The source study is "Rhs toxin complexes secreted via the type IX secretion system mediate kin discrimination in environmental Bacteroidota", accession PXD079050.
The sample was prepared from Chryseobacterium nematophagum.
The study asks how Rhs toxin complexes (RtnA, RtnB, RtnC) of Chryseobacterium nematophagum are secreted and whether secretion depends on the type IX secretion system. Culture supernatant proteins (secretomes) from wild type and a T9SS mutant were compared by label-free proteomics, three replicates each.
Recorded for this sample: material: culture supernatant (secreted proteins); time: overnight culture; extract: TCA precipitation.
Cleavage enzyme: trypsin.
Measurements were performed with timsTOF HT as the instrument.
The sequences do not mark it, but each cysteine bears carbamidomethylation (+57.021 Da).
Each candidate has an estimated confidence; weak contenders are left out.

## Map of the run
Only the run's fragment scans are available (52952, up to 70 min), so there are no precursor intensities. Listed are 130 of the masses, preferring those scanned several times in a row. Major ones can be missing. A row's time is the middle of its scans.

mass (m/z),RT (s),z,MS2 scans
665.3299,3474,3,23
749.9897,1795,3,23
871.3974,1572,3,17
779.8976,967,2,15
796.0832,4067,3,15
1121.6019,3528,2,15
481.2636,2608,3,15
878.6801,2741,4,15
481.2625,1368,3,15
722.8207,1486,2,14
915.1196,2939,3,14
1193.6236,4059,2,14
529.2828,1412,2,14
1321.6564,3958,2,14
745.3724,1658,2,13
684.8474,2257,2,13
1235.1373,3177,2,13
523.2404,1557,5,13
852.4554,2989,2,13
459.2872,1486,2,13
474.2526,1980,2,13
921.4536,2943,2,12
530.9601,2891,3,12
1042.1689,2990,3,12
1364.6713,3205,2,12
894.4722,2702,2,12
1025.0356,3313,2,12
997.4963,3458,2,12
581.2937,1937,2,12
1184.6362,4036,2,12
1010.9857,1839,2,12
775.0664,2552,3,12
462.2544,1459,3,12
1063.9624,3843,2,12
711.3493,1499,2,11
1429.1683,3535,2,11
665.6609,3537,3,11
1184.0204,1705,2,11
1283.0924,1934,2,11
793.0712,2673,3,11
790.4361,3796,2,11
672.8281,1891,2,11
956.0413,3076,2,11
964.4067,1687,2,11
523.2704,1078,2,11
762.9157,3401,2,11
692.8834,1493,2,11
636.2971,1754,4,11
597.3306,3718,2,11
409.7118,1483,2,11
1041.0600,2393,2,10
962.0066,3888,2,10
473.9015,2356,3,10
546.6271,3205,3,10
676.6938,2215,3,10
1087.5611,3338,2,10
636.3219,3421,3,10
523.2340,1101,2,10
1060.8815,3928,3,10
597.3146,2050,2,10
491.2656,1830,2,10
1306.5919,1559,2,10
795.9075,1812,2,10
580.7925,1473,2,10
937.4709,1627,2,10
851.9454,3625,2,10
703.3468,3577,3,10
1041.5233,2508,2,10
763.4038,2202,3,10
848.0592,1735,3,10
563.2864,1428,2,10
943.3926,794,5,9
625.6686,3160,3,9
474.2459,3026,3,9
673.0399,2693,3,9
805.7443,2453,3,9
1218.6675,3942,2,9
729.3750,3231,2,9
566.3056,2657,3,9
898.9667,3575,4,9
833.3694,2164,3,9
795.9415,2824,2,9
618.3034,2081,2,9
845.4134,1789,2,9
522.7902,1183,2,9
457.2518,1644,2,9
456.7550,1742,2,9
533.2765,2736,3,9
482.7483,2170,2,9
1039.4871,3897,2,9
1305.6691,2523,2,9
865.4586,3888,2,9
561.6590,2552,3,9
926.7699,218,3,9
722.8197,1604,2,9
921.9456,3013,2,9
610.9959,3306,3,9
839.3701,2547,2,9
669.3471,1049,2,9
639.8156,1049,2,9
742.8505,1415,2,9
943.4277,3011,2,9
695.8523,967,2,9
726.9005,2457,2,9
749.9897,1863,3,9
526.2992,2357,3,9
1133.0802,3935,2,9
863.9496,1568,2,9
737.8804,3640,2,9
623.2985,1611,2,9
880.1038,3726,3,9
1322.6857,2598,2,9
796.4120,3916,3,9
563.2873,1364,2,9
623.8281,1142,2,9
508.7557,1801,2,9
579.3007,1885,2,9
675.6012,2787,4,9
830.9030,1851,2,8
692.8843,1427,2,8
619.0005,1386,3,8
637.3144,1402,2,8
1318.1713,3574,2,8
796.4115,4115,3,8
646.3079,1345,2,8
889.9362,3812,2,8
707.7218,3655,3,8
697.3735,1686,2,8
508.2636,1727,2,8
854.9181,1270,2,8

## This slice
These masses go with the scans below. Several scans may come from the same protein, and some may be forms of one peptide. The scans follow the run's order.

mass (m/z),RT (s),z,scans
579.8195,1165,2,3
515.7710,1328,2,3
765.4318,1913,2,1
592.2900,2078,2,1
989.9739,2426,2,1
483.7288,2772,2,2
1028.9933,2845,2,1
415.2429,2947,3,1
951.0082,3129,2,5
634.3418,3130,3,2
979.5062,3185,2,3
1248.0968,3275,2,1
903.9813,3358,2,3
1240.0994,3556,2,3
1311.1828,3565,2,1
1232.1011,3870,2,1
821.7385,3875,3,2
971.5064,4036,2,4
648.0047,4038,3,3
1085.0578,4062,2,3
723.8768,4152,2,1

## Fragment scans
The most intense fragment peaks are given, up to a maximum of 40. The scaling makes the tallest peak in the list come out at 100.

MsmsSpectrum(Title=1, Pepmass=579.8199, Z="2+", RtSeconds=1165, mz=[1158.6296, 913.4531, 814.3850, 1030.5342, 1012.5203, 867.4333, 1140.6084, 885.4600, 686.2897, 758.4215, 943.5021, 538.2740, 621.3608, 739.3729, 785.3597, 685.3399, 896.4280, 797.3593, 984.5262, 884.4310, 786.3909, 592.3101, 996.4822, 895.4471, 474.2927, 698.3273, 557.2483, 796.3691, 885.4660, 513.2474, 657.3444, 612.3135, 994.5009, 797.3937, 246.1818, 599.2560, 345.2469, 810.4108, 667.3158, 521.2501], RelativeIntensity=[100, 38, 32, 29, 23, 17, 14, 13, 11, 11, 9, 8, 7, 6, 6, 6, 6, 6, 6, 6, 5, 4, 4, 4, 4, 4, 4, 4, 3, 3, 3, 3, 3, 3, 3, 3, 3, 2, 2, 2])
Assignments: 246.1818 = y2, 345.2469 = y3, 474.2927 = y4, 621.3608 = y5, 758.4215 = y6, 943.5021 = y8, 1030.5342 = y9, 538.2740 = b5, 685.3399 = b6, 814.3850 = b7, 913.4531 = b8, 1012.5203 = b9, 521.2501 = b5-NH3, 796.3691 = b7-H2O, 797.3593 = b7-NH3, 895.4471 = b8-H2O, 896.4280 = b8-NH3, 657.3444 = a6, 786.3909 = a7, 885.4600 = a8, 984.5262 = a9, 1158.6296 = precursor, 513.2474 = internal-HFEV
Candidate sequences:
#1 KSGQHFEVVK - very high, 99%
Likely also present: YEGAFSKDSR (2+, m/z 580.28): 739.3729 = y6, 810.4108 = y7, 867.4333 = y8, 996.4822 = y9

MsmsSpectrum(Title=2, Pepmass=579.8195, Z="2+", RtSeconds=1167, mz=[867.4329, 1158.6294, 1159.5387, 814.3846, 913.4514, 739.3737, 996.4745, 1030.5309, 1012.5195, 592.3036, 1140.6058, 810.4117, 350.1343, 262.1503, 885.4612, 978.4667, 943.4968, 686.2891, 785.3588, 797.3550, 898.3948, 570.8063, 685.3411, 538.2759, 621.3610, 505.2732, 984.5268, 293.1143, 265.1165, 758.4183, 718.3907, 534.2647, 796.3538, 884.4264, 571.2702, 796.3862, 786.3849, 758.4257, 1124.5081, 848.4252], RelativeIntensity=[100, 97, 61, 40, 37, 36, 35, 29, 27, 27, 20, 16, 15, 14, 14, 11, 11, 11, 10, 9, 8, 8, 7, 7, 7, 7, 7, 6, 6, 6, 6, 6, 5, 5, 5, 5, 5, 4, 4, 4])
Same precursor as scan 1 and at about the same time. Recurring here: scan 1's b6, b7, b8, b9, y5, y6, y8 and y9.
Assignments: 621.3610 = y5, 758.4183 = y6, 943.4968 = y8, 1030.5309 = y9, 538.2759 = b5, 685.3411 = b6, 814.3846 = b7, 913.4514 = b8, 1012.5195 = b9, 797.3550 = b7-NH3, 786.3849 = a7, 885.4612 = a8, 984.5268 = a9, 570.8063 = precursor-H2O 2+, 1158.6294 = precursor
Candidate sequences:
#1 KSGQHFEVVK - very high, 99%
Likely also present: YEGAFSKDSR (2+, m/z 580.28): 262.1503 = y2, 293.1143 = b2, 350.1343 = b3, 505.2732 = y4, 592.3036 = y5, 739.3737 = y6, 810.4117 = y7, 867.4329 = y8, 898.3948 = b8, 996.4745 = y9

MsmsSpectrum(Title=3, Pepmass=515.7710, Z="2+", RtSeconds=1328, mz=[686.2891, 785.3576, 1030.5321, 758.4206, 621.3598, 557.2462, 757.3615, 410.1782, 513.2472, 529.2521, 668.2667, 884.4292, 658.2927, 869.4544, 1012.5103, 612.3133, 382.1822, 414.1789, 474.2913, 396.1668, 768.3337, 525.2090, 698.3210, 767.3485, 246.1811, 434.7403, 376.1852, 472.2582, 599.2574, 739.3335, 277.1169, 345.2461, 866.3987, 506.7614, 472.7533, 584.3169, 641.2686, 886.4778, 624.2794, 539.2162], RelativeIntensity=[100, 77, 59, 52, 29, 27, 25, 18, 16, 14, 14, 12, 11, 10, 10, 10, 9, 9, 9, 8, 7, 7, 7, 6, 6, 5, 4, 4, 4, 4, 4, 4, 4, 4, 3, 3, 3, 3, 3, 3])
Compared with scan 2, this peptide measures about 128.10 Da lighter. The peaks in common include scan 2's y5 and y6. Shifted by that mass: scan 2's b5 to 410.1782 (b4 here), b6 to 557.2462 (b5 here), b7 to 686.2891 (b6 here), b8 to 785.3576 (b7 here), b9 to 884.4292 (b8 here).
Assignments: 246.1811 = y2, 345.2461 = y3, 474.2913 = y4, 621.3598 = y5, 758.4206 = y6, 886.4778 = y7, 472.2582 = y8 2+, 410.1782 = b4, 557.2462 = b5, 686.2891 = b6, 785.3576 = b7, 884.4292 = b8, 869.4544 = y7-NH3, 434.7403 = y7-H2O 2+, 767.3485 = b7-H2O, 768.3337 = b7-NH3, 382.1822 = a4, 529.2521 = a5, 658.2927 = a6, 757.3615 = a7, 506.7614 = precursor-H2O 2+, 1030.5321 = precursor, 277.1169 = internal-FE, 376.1852 = internal-FEV, 396.1668 = internal-HFE-H2O, 414.1789 = internal-HFE, 513.2472 = internal-HFEV
Candidate sequences:
#1 SGQHFEVVK - very high, 99%

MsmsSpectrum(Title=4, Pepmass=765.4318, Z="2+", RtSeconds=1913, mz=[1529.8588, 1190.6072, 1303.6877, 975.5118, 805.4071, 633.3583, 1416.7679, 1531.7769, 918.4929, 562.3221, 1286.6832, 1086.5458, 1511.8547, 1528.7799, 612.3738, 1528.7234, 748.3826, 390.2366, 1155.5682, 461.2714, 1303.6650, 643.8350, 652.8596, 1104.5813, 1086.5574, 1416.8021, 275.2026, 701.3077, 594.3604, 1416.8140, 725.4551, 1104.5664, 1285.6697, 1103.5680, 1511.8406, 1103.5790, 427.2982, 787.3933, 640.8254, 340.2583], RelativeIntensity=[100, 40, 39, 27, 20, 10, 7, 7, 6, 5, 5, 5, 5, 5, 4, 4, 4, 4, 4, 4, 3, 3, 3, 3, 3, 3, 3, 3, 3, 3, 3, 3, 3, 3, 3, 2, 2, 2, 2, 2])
Assignments: 275.2026 = y2, 390.2366 = y3, 461.2714 = y4, 562.3221 = y5, 633.3583 = y6, 748.3826 = y7, 805.4071 = y8, 918.4929 = y9, 975.5118 = y10, 1103.5680 = y11, 1190.6072 = y12, 1303.6877 = y13, 1416.7679 = y14, 340.2583 = b3, 427.2982 = b4, 612.3738 = b6, 725.4551 = b7, 787.3933 = y8-H2O, 1086.5458 = y11-NH3, 1285.6697 = y13-H2O, 1286.6832 = y13-NH3, 643.8350 = y13-NH3 2+, 594.3604 = b6-H2O, 1529.8588 = precursor, 1104.5664 = y11 13C
Candidate sequences:
#1 IILSQGLGDATADKK - very high, 99%

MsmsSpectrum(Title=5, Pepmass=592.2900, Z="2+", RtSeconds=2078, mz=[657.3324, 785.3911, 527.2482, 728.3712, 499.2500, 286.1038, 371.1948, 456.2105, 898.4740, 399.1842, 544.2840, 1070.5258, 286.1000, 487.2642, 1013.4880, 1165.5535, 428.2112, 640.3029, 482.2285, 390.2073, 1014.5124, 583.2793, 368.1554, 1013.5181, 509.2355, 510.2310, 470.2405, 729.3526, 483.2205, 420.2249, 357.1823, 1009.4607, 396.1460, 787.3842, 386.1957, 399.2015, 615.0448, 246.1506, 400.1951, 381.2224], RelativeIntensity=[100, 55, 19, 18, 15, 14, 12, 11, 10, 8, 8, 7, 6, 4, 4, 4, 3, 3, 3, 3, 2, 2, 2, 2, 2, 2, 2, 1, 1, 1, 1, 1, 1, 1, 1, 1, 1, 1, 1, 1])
Assignments: 657.3324 = y6, 1009.4607 = b9, 640.3029 = y6-NH3
Candidate sequences:
#1 HLFEAAENPR - low, 45%
#2 other - low, 55%

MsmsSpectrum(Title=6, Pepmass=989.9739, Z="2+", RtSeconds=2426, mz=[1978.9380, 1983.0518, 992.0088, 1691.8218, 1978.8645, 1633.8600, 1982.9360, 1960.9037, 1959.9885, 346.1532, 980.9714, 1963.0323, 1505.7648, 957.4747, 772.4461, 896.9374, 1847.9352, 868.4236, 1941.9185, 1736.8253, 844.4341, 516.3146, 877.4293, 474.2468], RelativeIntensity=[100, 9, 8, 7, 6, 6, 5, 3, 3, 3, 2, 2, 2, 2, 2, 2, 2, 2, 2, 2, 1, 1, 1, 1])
Assignments: 516.3146 = y5, 1691.8218 = y15, 896.9374 = y16 2+, 980.9714 = precursor-H2O 2+, 1978.9380 = precursor
Candidate sequences:
#1 GETPHFDYVCSAVAQGIK - low, 60%
#2 other - low, 40%

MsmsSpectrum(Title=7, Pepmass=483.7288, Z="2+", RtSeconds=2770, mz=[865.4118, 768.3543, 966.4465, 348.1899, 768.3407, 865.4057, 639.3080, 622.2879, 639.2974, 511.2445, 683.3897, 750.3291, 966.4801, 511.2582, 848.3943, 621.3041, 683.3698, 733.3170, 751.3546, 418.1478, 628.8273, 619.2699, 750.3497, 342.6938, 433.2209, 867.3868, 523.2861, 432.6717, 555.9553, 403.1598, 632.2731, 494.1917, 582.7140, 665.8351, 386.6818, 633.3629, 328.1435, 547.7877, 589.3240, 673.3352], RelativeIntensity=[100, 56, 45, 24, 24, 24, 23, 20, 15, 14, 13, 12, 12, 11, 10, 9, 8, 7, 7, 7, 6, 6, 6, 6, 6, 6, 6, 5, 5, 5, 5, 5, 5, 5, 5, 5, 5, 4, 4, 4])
Assignments: -
Candidate sequences: no confident match

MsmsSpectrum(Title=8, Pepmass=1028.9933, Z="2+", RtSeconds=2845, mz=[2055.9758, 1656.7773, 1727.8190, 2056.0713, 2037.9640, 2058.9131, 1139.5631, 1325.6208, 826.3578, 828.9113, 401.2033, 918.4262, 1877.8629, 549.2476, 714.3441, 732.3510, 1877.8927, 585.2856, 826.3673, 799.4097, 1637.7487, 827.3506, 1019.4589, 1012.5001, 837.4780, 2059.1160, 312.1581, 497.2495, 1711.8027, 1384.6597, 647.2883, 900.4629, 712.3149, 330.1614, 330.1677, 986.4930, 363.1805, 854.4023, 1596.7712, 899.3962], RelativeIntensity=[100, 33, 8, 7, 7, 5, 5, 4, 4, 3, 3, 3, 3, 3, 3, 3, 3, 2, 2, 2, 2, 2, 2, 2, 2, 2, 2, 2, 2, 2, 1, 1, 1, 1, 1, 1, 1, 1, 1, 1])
Assignments: 363.1805 = y3, 549.2476 = y5, 712.3149 = y6, 826.3578 = y7, 1139.5631 = y10, 1325.6208 = y12, 1656.7773 = y15, 1727.8190 = y16, 330.1677 = b3, 401.2033 = b4, 585.2856 = b6, 732.3510 = b7, 918.4262 = b9, 312.1581 = b3-H2O, 714.3441 = b7-H2O
Candidate sequences:
#1 LSEAPSFGESILNYDAESK - very high, 99%

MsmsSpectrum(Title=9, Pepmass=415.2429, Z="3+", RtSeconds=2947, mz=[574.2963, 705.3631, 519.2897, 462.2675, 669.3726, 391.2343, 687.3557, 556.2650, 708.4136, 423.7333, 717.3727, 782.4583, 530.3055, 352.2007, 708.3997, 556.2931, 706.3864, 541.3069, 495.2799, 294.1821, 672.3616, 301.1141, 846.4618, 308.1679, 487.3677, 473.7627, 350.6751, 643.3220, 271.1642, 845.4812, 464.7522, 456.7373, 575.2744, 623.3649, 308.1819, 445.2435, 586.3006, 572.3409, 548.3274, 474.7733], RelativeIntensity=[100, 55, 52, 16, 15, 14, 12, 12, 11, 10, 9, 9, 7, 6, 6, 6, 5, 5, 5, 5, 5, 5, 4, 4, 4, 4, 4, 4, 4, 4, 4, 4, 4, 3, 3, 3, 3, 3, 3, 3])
Assignments: 294.1821 = y2, 391.2343 = y3, 708.4136 = y6, 845.4812 = y7, 473.7627 = y8 2+, 530.3055 = y9 2+, 464.7522 = y8-H2O 2+
Candidate sequences:
#1 ALLTHFGLPFK - high, 90%

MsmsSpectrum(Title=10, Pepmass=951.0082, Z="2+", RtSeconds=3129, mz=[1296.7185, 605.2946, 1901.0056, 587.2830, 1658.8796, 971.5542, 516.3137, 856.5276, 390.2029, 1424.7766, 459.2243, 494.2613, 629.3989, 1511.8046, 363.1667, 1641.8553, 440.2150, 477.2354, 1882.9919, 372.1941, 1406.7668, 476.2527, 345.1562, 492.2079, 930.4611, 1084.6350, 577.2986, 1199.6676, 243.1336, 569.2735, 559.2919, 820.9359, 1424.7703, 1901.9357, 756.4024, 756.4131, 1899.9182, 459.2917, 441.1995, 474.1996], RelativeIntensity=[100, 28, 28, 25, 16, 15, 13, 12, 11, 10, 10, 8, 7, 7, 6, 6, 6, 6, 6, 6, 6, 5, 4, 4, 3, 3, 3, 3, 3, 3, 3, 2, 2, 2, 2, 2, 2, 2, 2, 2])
Assignments: 459.2917 = y5, 516.3137 = y6, 629.3989 = y7, 856.5276 = y10, 971.5542 = y11, 1084.6350 = y12, 1199.6676 = y13, 1296.7185 = y14, 1424.7766 = y15, 1511.8046 = y16, 756.4024 = y16 2+, 1658.8796 = y17, 243.1336 = b2, 390.2029 = b3, 477.2354 = b4, 605.2946 = b5, 930.4611 = b8, 1406.7668 = y15-H2O, 1641.8553 = y17-NH3, 820.9359 = y17-H2O 2+, 372.1941 = b3-H2O, 459.2243 = b4-H2O, 587.2830 = b5-H2O, 577.2986 = a5, 1901.0056 = precursor, 345.1562 = internal-FSQ-H2O, 363.1667 = internal-FSQ, 441.1995 = internal-PDID, 476.2527 = internal-IFSQ
Candidate sequences:
#1 EIFSQPDIDGGLIGGAALK - very high, 99%

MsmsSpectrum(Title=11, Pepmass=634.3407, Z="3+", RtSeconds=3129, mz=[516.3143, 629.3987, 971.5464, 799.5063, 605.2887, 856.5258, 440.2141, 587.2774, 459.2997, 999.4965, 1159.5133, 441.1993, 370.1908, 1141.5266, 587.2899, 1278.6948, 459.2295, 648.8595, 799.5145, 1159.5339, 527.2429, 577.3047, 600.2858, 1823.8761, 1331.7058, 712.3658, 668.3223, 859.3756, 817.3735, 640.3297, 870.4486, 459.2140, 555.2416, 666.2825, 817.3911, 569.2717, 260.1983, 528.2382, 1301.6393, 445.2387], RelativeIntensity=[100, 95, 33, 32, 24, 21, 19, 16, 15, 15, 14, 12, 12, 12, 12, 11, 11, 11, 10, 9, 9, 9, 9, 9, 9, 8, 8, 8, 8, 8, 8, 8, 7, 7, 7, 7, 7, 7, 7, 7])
The same neutral mass as scan 10, in a different charge state and at about the same time. Recurring here: scan 10's b5, y5, y6, y7, y10 and y11.
Assignments: 260.1983 = y2, 459.2997 = y5, 516.3143 = y6, 629.3987 = y7, 799.5063 = y9, 856.5258 = y10, 971.5464 = y11, 648.8595 = y14 2+, 605.2887 = b5, 817.3735 = b7, 1159.5339 = b11, 1278.6948 = y14-H2O, 459.2295 = b4-H2O, 587.2774 = b5-H2O, 1141.5266 = b11-H2O, 441.1993 = internal-PDID, 555.2416 = internal-PDIDGG
Candidate sequences:
#1 EIFSQPDIDGGLIGGAALK - very high, 99%

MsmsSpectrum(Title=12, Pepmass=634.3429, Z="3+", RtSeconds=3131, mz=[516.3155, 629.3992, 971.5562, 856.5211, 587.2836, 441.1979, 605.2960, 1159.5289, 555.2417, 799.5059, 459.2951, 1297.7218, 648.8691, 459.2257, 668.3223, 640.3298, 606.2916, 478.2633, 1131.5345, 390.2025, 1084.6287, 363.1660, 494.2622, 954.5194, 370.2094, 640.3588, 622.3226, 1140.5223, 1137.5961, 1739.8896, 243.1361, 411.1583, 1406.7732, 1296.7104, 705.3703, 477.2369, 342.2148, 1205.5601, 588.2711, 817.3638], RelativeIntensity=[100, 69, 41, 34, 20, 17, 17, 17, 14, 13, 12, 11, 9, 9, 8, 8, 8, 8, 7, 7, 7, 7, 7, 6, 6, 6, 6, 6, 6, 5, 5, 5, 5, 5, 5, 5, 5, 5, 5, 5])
The same neutral mass as scan 10, in a different charge state and at about the same time. The peaks in common include scan 10's b5, y5, y6, y7, y10, y11, y12 and y14.
Assignments: 459.2951 = y5, 516.3155 = y6, 629.3992 = y7, 799.5059 = y9, 856.5211 = y10, 971.5562 = y11, 1084.6287 = y12, 1296.7104 = y14, 648.8691 = y14 2+, 243.1361 = b2, 390.2025 = b3, 477.2369 = b4, 605.2960 = b5, 817.3638 = b7, 1159.5289 = b11, 954.5194 = y11-NH3, 640.3588 = y14-NH3 2+, 1406.7732 = y15-H2O, 459.2257 = b4-H2O, 587.2836 = b5-H2O, 588.2711 = b5-NH3, 1131.5345 = a11, 363.1660 = internal-FSQ, 441.1979 = internal-PDID, 555.2417 = internal-PDIDGG
Candidate sequences:
#1 EIFSQPDIDGGLIGGAALK - very high, 99%

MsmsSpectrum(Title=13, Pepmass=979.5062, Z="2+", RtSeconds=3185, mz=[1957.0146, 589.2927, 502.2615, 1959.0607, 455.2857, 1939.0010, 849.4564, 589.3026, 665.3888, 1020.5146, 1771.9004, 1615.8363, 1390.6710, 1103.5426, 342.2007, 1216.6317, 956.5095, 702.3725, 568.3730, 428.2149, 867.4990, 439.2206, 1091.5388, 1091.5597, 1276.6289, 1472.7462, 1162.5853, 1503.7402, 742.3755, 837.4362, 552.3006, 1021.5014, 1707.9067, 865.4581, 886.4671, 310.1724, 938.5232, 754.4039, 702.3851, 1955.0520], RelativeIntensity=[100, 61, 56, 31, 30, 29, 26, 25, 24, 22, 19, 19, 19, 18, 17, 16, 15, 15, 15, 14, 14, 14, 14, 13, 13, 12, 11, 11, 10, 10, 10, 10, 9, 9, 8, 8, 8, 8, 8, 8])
Assignments: 310.1724 = y2, 439.2206 = y3, 552.3006 = y4, 665.3888 = y5, 956.5095 = y7, 1103.5426 = y8, 1216.6317 = y9, 1472.7462 = y11, 1771.9004 = y14, 742.3755 = b7, 1707.9067 = y14-CH4SO, 428.2149 = internal-IDAQ
Candidate sequences:
#1 SVIDAQQLM[+15.9949]YQLLEYK - very high, 99%

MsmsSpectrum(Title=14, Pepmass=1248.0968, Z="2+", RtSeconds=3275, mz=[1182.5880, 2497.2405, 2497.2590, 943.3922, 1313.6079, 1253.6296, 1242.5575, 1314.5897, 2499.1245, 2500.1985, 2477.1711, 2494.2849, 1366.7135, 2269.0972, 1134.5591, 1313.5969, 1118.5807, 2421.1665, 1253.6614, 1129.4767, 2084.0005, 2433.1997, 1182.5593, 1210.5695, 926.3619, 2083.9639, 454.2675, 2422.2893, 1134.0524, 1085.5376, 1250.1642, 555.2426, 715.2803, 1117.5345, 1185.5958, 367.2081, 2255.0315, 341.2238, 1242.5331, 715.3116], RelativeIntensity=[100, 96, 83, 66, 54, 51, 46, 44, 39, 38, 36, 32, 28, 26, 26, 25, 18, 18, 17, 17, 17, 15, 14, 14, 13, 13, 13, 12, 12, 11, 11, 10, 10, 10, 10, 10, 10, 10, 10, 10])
Assignments: 1085.5376 = y9, 1182.5880 = y10, 1253.6296 = y11, 1366.7135 = y12, 1134.0524 = y19 2+, 715.2803 = b6, 943.3922 = b8, 1129.4767 = b9, 1242.5575 = b10, 1313.5969 = b11, 1182.5593 = y20-NH3 2+, 926.3619 = b8-NH3, 715.3116 = internal-PTQCEV, 1134.5591 = y19 2+ 13C
Candidate sequences:
#1 NNPTQCEVWIAPPSLYLM[+15.9949]M[+15.9949]AK - high, 90%

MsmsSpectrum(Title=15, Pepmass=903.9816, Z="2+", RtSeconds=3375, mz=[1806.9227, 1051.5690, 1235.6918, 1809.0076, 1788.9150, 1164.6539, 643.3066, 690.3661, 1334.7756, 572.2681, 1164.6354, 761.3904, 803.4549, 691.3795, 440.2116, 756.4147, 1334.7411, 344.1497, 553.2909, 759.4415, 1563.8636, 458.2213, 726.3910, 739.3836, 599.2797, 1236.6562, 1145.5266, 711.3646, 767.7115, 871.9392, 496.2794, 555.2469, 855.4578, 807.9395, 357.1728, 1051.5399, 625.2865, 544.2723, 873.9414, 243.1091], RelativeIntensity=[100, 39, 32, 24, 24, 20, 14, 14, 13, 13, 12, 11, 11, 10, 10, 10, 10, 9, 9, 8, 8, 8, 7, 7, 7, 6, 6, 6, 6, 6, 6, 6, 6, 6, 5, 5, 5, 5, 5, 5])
Assignments: 690.3661 = y6, 803.4549 = y7, 1051.5690 = y9, 1164.6539 = y10, 1235.6918 = y11, 243.1091 = b2, 572.2681 = b5, 643.3066 = b6, 555.2469 = b5-NH3, 544.2723 = a5
Candidate sequences:
#1 NQTEVALFTLTAEEIK - very high, 99%

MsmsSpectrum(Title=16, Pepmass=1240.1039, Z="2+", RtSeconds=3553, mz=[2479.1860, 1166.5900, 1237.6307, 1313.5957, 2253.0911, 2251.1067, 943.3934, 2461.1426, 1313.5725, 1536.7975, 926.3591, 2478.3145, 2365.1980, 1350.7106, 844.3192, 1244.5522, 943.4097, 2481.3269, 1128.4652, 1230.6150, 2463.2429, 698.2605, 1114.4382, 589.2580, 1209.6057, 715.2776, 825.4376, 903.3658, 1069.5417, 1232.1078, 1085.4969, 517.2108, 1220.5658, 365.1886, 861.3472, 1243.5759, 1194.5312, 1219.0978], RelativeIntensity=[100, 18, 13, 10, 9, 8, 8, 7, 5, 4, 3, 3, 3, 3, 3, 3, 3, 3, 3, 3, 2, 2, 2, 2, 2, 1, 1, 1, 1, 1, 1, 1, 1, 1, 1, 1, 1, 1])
Relative to scan 14, this peptide measures about 15.99 Da lighter. Shared peaks include that scan's b6, b8 and b11. Shifted by that mass: that scan's y9 to 1069.5417, y10 to 1166.5900, y11 to 1237.6307, y12 to 1350.7106.
Assignments: 365.1886 = y3, 1069.5417 = y9, 1166.5900 = y10, 1237.6307 = y11, 1350.7106 = y12, 1536.7975 = y13, 2251.1067 = y19, 715.2776 = b6, 844.3192 = b7, 943.3934 = b8, 1313.5957 = b11, 698.2605 = b6-NH3, 926.3591 = b8-NH3, 2479.1860 = precursor, 517.2108 = internal-QCEV
Candidate sequences:
#1 NNPTQCEVWIAPPSLYLMM[+15.9949]AK - moderate, 75%
#2 NNPTQCEVWIAPPSLYLM[+15.9949]MAK - very low, 15%
Positional isomers that this scan does not fully resolve.

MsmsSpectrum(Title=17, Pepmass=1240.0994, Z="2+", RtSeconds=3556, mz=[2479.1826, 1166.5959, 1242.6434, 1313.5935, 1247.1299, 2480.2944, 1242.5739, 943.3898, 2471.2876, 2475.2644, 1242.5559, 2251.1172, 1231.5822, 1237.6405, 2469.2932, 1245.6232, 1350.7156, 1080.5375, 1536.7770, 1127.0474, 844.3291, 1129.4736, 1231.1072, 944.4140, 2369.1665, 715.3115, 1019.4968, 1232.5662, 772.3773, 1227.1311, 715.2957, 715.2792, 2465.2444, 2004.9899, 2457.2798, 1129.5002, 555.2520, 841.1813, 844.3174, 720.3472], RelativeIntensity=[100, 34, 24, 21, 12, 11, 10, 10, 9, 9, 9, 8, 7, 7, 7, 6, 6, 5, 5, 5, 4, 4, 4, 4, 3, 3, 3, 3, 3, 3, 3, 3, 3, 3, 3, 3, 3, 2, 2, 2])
Assignments: 772.3773 = y6, 1166.5959 = y10, 1237.6405 = y11, 1350.7156 = y12, 1536.7770 = y13, 2251.1172 = y19, 555.2520 = b5, 715.2792 = b6, 844.3291 = b7, 943.3898 = b8, 1129.4736 = b9, 1242.5559 = b10, 1313.5935 = b11, 1231.1072 = precursor-H2O 2+, 1231.5822 = precursor-NH3 2+, 2479.1826 = precursor, 715.3115 = internal-PTQCEV
Candidate sequences:
#1 NNPTQCEVWIAPPSLYLM[+15.9949]MAK - low, 50%
#2 NNPTQCEVWIAPPSLYLMM[+15.9949]AK - low, 40%
Positional isomers that this scan does not fully resolve.

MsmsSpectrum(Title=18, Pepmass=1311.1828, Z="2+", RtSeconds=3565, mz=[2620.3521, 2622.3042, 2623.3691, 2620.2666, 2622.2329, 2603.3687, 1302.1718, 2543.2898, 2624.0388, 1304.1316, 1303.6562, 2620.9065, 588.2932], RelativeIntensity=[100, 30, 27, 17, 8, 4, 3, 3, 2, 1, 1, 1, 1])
Assignments: 1302.1718 = precursor-NH3 2+, 2620.3521 = precursor
Candidate sequences:
#1 EIFSQPDIDGGLIGGAALKLEDFSK isolated at M+1 - low, 40%
#2 other - low, 60%

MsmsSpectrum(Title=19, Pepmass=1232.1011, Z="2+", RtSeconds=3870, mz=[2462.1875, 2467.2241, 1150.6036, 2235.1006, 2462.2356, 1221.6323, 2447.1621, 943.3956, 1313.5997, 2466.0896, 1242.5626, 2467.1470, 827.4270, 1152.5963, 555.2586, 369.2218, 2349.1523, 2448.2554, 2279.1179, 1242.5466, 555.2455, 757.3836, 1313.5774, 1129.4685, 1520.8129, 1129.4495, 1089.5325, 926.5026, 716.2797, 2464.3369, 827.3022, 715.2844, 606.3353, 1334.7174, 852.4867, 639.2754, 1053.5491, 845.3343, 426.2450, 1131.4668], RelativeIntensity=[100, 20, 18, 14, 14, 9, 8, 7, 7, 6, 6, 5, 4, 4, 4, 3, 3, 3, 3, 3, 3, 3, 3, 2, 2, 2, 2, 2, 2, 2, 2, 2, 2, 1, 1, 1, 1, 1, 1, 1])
Against scan 14, the neutral mass is about 31.99 Da lighter. Shared peaks include scan 14's b6, b8, b9, b10 and b11. Moved by the same mass: scan 14's y9 to 1053.5491, y10 to 1150.6036, y11 to 1221.6323, y12 to 1334.7174.
Assignments: 1053.5491 = y9, 1150.6036 = y10, 1221.6323 = y11, 1334.7174 = y12, 1520.8129 = y13, 2235.1006 = y19, 2349.1523 = y20, 555.2586 = b5, 715.2844 = b6, 943.3956 = b8, 1129.4685 = b9, 1242.5626 = b10, 1313.5997 = b11, 827.3022 = b7-NH3
Candidate sequences:
#1 NNPTQCEVWIAPPSLYLMMAK - high, 90%

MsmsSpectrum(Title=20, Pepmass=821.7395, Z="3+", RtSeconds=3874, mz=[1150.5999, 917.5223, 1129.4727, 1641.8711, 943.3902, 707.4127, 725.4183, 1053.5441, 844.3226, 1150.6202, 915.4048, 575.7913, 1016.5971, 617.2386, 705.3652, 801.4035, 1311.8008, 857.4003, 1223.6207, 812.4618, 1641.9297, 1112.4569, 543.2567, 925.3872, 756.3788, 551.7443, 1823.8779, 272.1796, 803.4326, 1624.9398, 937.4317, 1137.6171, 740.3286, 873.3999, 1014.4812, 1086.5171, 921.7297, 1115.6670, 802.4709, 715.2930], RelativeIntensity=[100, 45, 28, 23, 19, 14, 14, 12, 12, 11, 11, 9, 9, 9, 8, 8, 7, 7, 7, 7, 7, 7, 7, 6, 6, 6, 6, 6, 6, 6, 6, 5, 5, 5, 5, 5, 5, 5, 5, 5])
Same neutral mass as scan 19, in a different charge state and at about the same time. Shared peaks include scan 19's b6, b8, b9, y9 and y10.
Assignments: 756.3788 = y6, 1053.5441 = y9, 1150.5999 = y10, 715.2930 = b6, 844.3226 = b7, 943.3902 = b8, 1129.4727 = b9, 925.3872 = b8-H2O, 1112.4569 = b9-NH3, 915.4048 = a8, 705.3652 = internal-PSLYLM
Candidate sequences:
#1 NNPTQCEVWIAPPSLYLMMAK - high, 90%

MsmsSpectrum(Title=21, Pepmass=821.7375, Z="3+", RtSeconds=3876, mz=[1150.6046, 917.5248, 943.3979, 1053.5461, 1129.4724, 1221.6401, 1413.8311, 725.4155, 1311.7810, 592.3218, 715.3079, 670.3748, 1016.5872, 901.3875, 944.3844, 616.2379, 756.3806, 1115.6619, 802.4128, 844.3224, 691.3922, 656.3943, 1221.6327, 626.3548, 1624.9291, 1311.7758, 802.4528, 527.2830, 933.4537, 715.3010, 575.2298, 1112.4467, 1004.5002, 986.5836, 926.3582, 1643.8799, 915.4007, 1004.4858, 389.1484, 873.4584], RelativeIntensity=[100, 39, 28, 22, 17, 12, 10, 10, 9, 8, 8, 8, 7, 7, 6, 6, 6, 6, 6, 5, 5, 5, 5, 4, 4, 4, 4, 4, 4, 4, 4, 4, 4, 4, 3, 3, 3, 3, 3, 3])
Same neutral mass as scan 19, in a different charge state and at about the same time. Shared peaks include scan 19's b8, b9, y9, y10 and y11.
Assignments: 756.3806 = y6, 1053.5461 = y9, 527.2830 = y9 2+, 1150.6046 = y10, 1221.6401 = y11, 844.3224 = b7, 943.3979 = b8, 1129.4724 = b9, 926.3582 = b8-NH3, 1112.4467 = b9-NH3, 915.4007 = a8, 389.1484 = internal-CEV, 575.2298 = internal-CEVW, 616.2379 = internal-PTQCE, 715.3079 = internal-PTQCEV
Candidate sequences:
#1 NNPTQCEVWIAPPSLYLMMAK - high, 90%

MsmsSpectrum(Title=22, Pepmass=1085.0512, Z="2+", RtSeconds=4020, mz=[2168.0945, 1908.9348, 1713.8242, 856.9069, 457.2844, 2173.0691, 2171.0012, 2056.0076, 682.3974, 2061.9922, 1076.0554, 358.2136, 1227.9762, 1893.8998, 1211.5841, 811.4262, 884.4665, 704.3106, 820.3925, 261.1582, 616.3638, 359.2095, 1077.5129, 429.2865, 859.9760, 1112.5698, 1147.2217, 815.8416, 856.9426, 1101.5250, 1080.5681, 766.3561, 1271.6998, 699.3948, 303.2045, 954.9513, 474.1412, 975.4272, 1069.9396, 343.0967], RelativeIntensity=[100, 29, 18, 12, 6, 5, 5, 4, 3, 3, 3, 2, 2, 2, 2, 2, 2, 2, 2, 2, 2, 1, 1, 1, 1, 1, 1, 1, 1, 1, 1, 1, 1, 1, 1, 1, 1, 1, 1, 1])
Assignments: 766.3561 = y6, 1211.5841 = y10, 856.9069 = y15 2+, 1908.9348 = y17, 2056.0076 = y18, 261.1582 = b2, 358.2136 = b3, 457.2844 = b4, 682.3974 = b7, 429.2865 = a4, 1076.0554 = precursor-H2O 2+
Candidate sequences:
#1 LFPVPGAFELNFASMQLCK - high, 90%

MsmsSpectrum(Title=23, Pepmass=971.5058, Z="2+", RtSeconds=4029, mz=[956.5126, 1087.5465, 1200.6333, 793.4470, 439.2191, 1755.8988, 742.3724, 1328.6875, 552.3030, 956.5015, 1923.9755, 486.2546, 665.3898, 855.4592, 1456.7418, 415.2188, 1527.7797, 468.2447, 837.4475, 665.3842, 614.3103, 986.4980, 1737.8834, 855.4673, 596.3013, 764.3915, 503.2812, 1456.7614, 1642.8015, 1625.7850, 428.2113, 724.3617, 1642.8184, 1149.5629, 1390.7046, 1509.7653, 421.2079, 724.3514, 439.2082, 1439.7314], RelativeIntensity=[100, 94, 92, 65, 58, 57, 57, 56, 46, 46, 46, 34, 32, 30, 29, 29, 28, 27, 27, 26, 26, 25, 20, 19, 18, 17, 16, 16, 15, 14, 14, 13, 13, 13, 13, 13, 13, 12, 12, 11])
Relative to scan 13, the neutral mass is about 16.00 Da lighter. Recurring here: that scan's b7, y3, y4, y5 and y7. Shifted by that mass: scan 13's y8 to 1087.5465, y9 to 1200.6333, y11 to 1456.7418, y14 to 1755.8988.
Assignments: 439.2191 = y3, 552.3030 = y4, 665.3842 = y5, 793.4470 = y6, 956.5126 = y7, 1087.5465 = y8, 1200.6333 = y9, 1328.6875 = y10, 1456.7418 = y11, 1527.7797 = y12, 764.3915 = y12 2+, 1642.8184 = y13, 1755.8988 = y14, 415.2188 = b4, 486.2546 = b5, 614.3103 = b6, 742.3724 = b7, 855.4592 = b8, 986.4980 = b9, 1149.5629 = b10, 1390.7046 = b12, 421.2079 = y3-H2O, 1439.7314 = y11-NH3, 1509.7653 = y12-H2O, 1625.7850 = y13-NH3, 1737.8834 = y14-H2O, 468.2447 = b5-H2O, 596.3013 = b6-H2O, 724.3617 = b7-H2O, 837.4475 = b8-H2O, 428.2113 = internal-IDAQ
Candidate sequences:
#1 SVIDAQQLMYQLLEYK - very high, 99%

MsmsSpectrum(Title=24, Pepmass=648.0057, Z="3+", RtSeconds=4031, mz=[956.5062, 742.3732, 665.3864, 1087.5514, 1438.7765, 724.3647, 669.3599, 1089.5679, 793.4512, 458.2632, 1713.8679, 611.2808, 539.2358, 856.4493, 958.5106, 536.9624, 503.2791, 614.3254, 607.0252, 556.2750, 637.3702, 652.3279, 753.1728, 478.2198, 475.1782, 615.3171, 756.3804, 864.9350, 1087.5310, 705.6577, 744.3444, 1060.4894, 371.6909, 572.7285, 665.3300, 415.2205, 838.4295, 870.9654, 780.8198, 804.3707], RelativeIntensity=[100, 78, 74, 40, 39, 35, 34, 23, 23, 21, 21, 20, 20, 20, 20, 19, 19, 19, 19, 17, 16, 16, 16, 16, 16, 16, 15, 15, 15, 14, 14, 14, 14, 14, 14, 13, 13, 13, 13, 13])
Same neutral mass as scan 23, at another charge and at about the same time. The peaks in common include scan 23's b4, b6, b7, y5, y6, y7 and y8.
Assignments: 665.3864 = y5, 793.4512 = y6, 956.5062 = y7, 1087.5514 = y8, 415.2205 = b4, 614.3254 = b6, 742.3732 = b7, 724.3647 = b7-H2O, 838.4295 = b8-NH3
Candidate sequences:
#1 SVIDAQQLMYQLLEYK - high, 85%
#2 SVIDAQQLM[+15.9949]FQLLEYK - very low, 5%
More than one peptide fits the precursor and some of the fragments.

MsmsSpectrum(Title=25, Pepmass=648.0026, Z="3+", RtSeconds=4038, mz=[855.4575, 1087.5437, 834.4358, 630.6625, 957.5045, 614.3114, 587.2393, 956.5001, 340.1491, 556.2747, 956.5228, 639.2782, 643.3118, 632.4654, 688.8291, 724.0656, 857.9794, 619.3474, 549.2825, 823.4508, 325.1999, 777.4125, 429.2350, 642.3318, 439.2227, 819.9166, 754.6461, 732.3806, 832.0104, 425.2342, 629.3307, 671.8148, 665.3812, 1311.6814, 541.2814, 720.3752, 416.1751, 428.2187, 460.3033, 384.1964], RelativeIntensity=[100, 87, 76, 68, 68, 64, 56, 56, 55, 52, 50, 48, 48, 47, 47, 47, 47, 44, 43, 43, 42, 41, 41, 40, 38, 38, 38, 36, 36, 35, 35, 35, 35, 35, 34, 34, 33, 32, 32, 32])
Same precursor as scan 24 and at about the same time. The peaks in common include that scan's b6, y5, y7 and y8.
Assignments: 439.2227 = y3, 665.3812 = y5, 956.5001 = y7, 1087.5437 = y8, 614.3114 = b6, 855.4575 = b8, 1311.6814 = y10-NH3, 720.3752 = y11-NH3 2+, 642.3318 = precursor-NH3 3+, 957.5045 = y7 13C
Candidate sequences:
#1 SVIDAQQLMYQLLEYK - high, 90%

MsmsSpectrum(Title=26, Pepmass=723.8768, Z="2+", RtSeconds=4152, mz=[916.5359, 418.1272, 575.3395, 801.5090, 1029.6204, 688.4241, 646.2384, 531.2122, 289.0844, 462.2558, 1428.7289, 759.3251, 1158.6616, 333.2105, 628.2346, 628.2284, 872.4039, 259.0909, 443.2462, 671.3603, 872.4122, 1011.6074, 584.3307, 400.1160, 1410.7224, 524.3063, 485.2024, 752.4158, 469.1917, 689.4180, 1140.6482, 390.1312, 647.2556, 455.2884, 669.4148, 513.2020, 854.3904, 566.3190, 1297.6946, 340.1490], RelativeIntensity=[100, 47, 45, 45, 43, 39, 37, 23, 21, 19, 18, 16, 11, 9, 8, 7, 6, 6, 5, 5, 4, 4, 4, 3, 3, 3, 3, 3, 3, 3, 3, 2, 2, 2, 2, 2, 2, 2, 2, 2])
Assignments: -
Candidate sequences: no confident match

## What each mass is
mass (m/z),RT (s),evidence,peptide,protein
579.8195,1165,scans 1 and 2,KSGQHFEVVK,tpiA
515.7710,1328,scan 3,SGQHFEVVK,tpiA
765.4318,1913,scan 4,IILSQGLGDATADKK,rplE
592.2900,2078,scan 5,HLFEAAENPR (only a guess),"Nucleoid-associated protein (A0A3M7TE28), if the peptide is right"
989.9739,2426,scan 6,GETPHFDYVCSAVAQGIK (uncertain),"ribH, if the peptide is right"
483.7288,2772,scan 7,unknown,-
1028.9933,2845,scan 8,LSEAPSFGESILNYDAESK,ParA family protein (A0A3M7THP7)
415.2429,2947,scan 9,ALLTHFGLPFK,rplE
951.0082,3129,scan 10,EIFSQPDIDGGLIGGAALK,tpiA
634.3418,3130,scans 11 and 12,EIFSQPDIDGGLIGGAALK,tpiA
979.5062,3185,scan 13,SVIDAQQLM[+15.9949]YQLLEYK,tpiA
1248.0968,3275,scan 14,NNPTQCEVWIAPPSLYLM[+15.9949]M[+15.9949]AK,tpiA
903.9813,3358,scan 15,NQTEVALFTLTAEEIK,tpiA
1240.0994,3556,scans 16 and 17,NNPTQCEVWIAPPSLYLMM[+15.9949]AK (site uncertain),tpiA
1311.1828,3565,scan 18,EIFSQPDIDGGLIGGAALKLEDFSK isolated at M+1 (only a guess),"tpiA, if the peptide is right"
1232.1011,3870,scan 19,NNPTQCEVWIAPPSLYLMMAK,tpiA
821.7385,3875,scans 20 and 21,NNPTQCEVWIAPPSLYLMMAK,tpiA
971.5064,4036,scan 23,SVIDAQQLMYQLLEYK,tpiA
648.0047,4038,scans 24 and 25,SVIDAQQLMYQLLEYK,tpiA
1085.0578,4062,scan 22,LFPVPGAFELNFASMQLCK,ribH
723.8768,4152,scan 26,unknown,-

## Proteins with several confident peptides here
- Scans 1, 2, 3, 10, 11, 12, 13, 14, 15, 16, 17, 19, 20, 21, 23, 24 and 25: 6 peptides of Triosephosphate isomerase (tpiA, A0A3M7L7U7). These scans cover residues 15-30, 32-52, 136-161 and 222-240 of its 252 residues. Scan 18 may belong here too.
- Scans 4 and 9: 2 peptides of Large ribosomal subunit protein uL5 (rplE, A0A3M7TB94). These scans cover residues 37-51 and 171-181 of its 183 residues.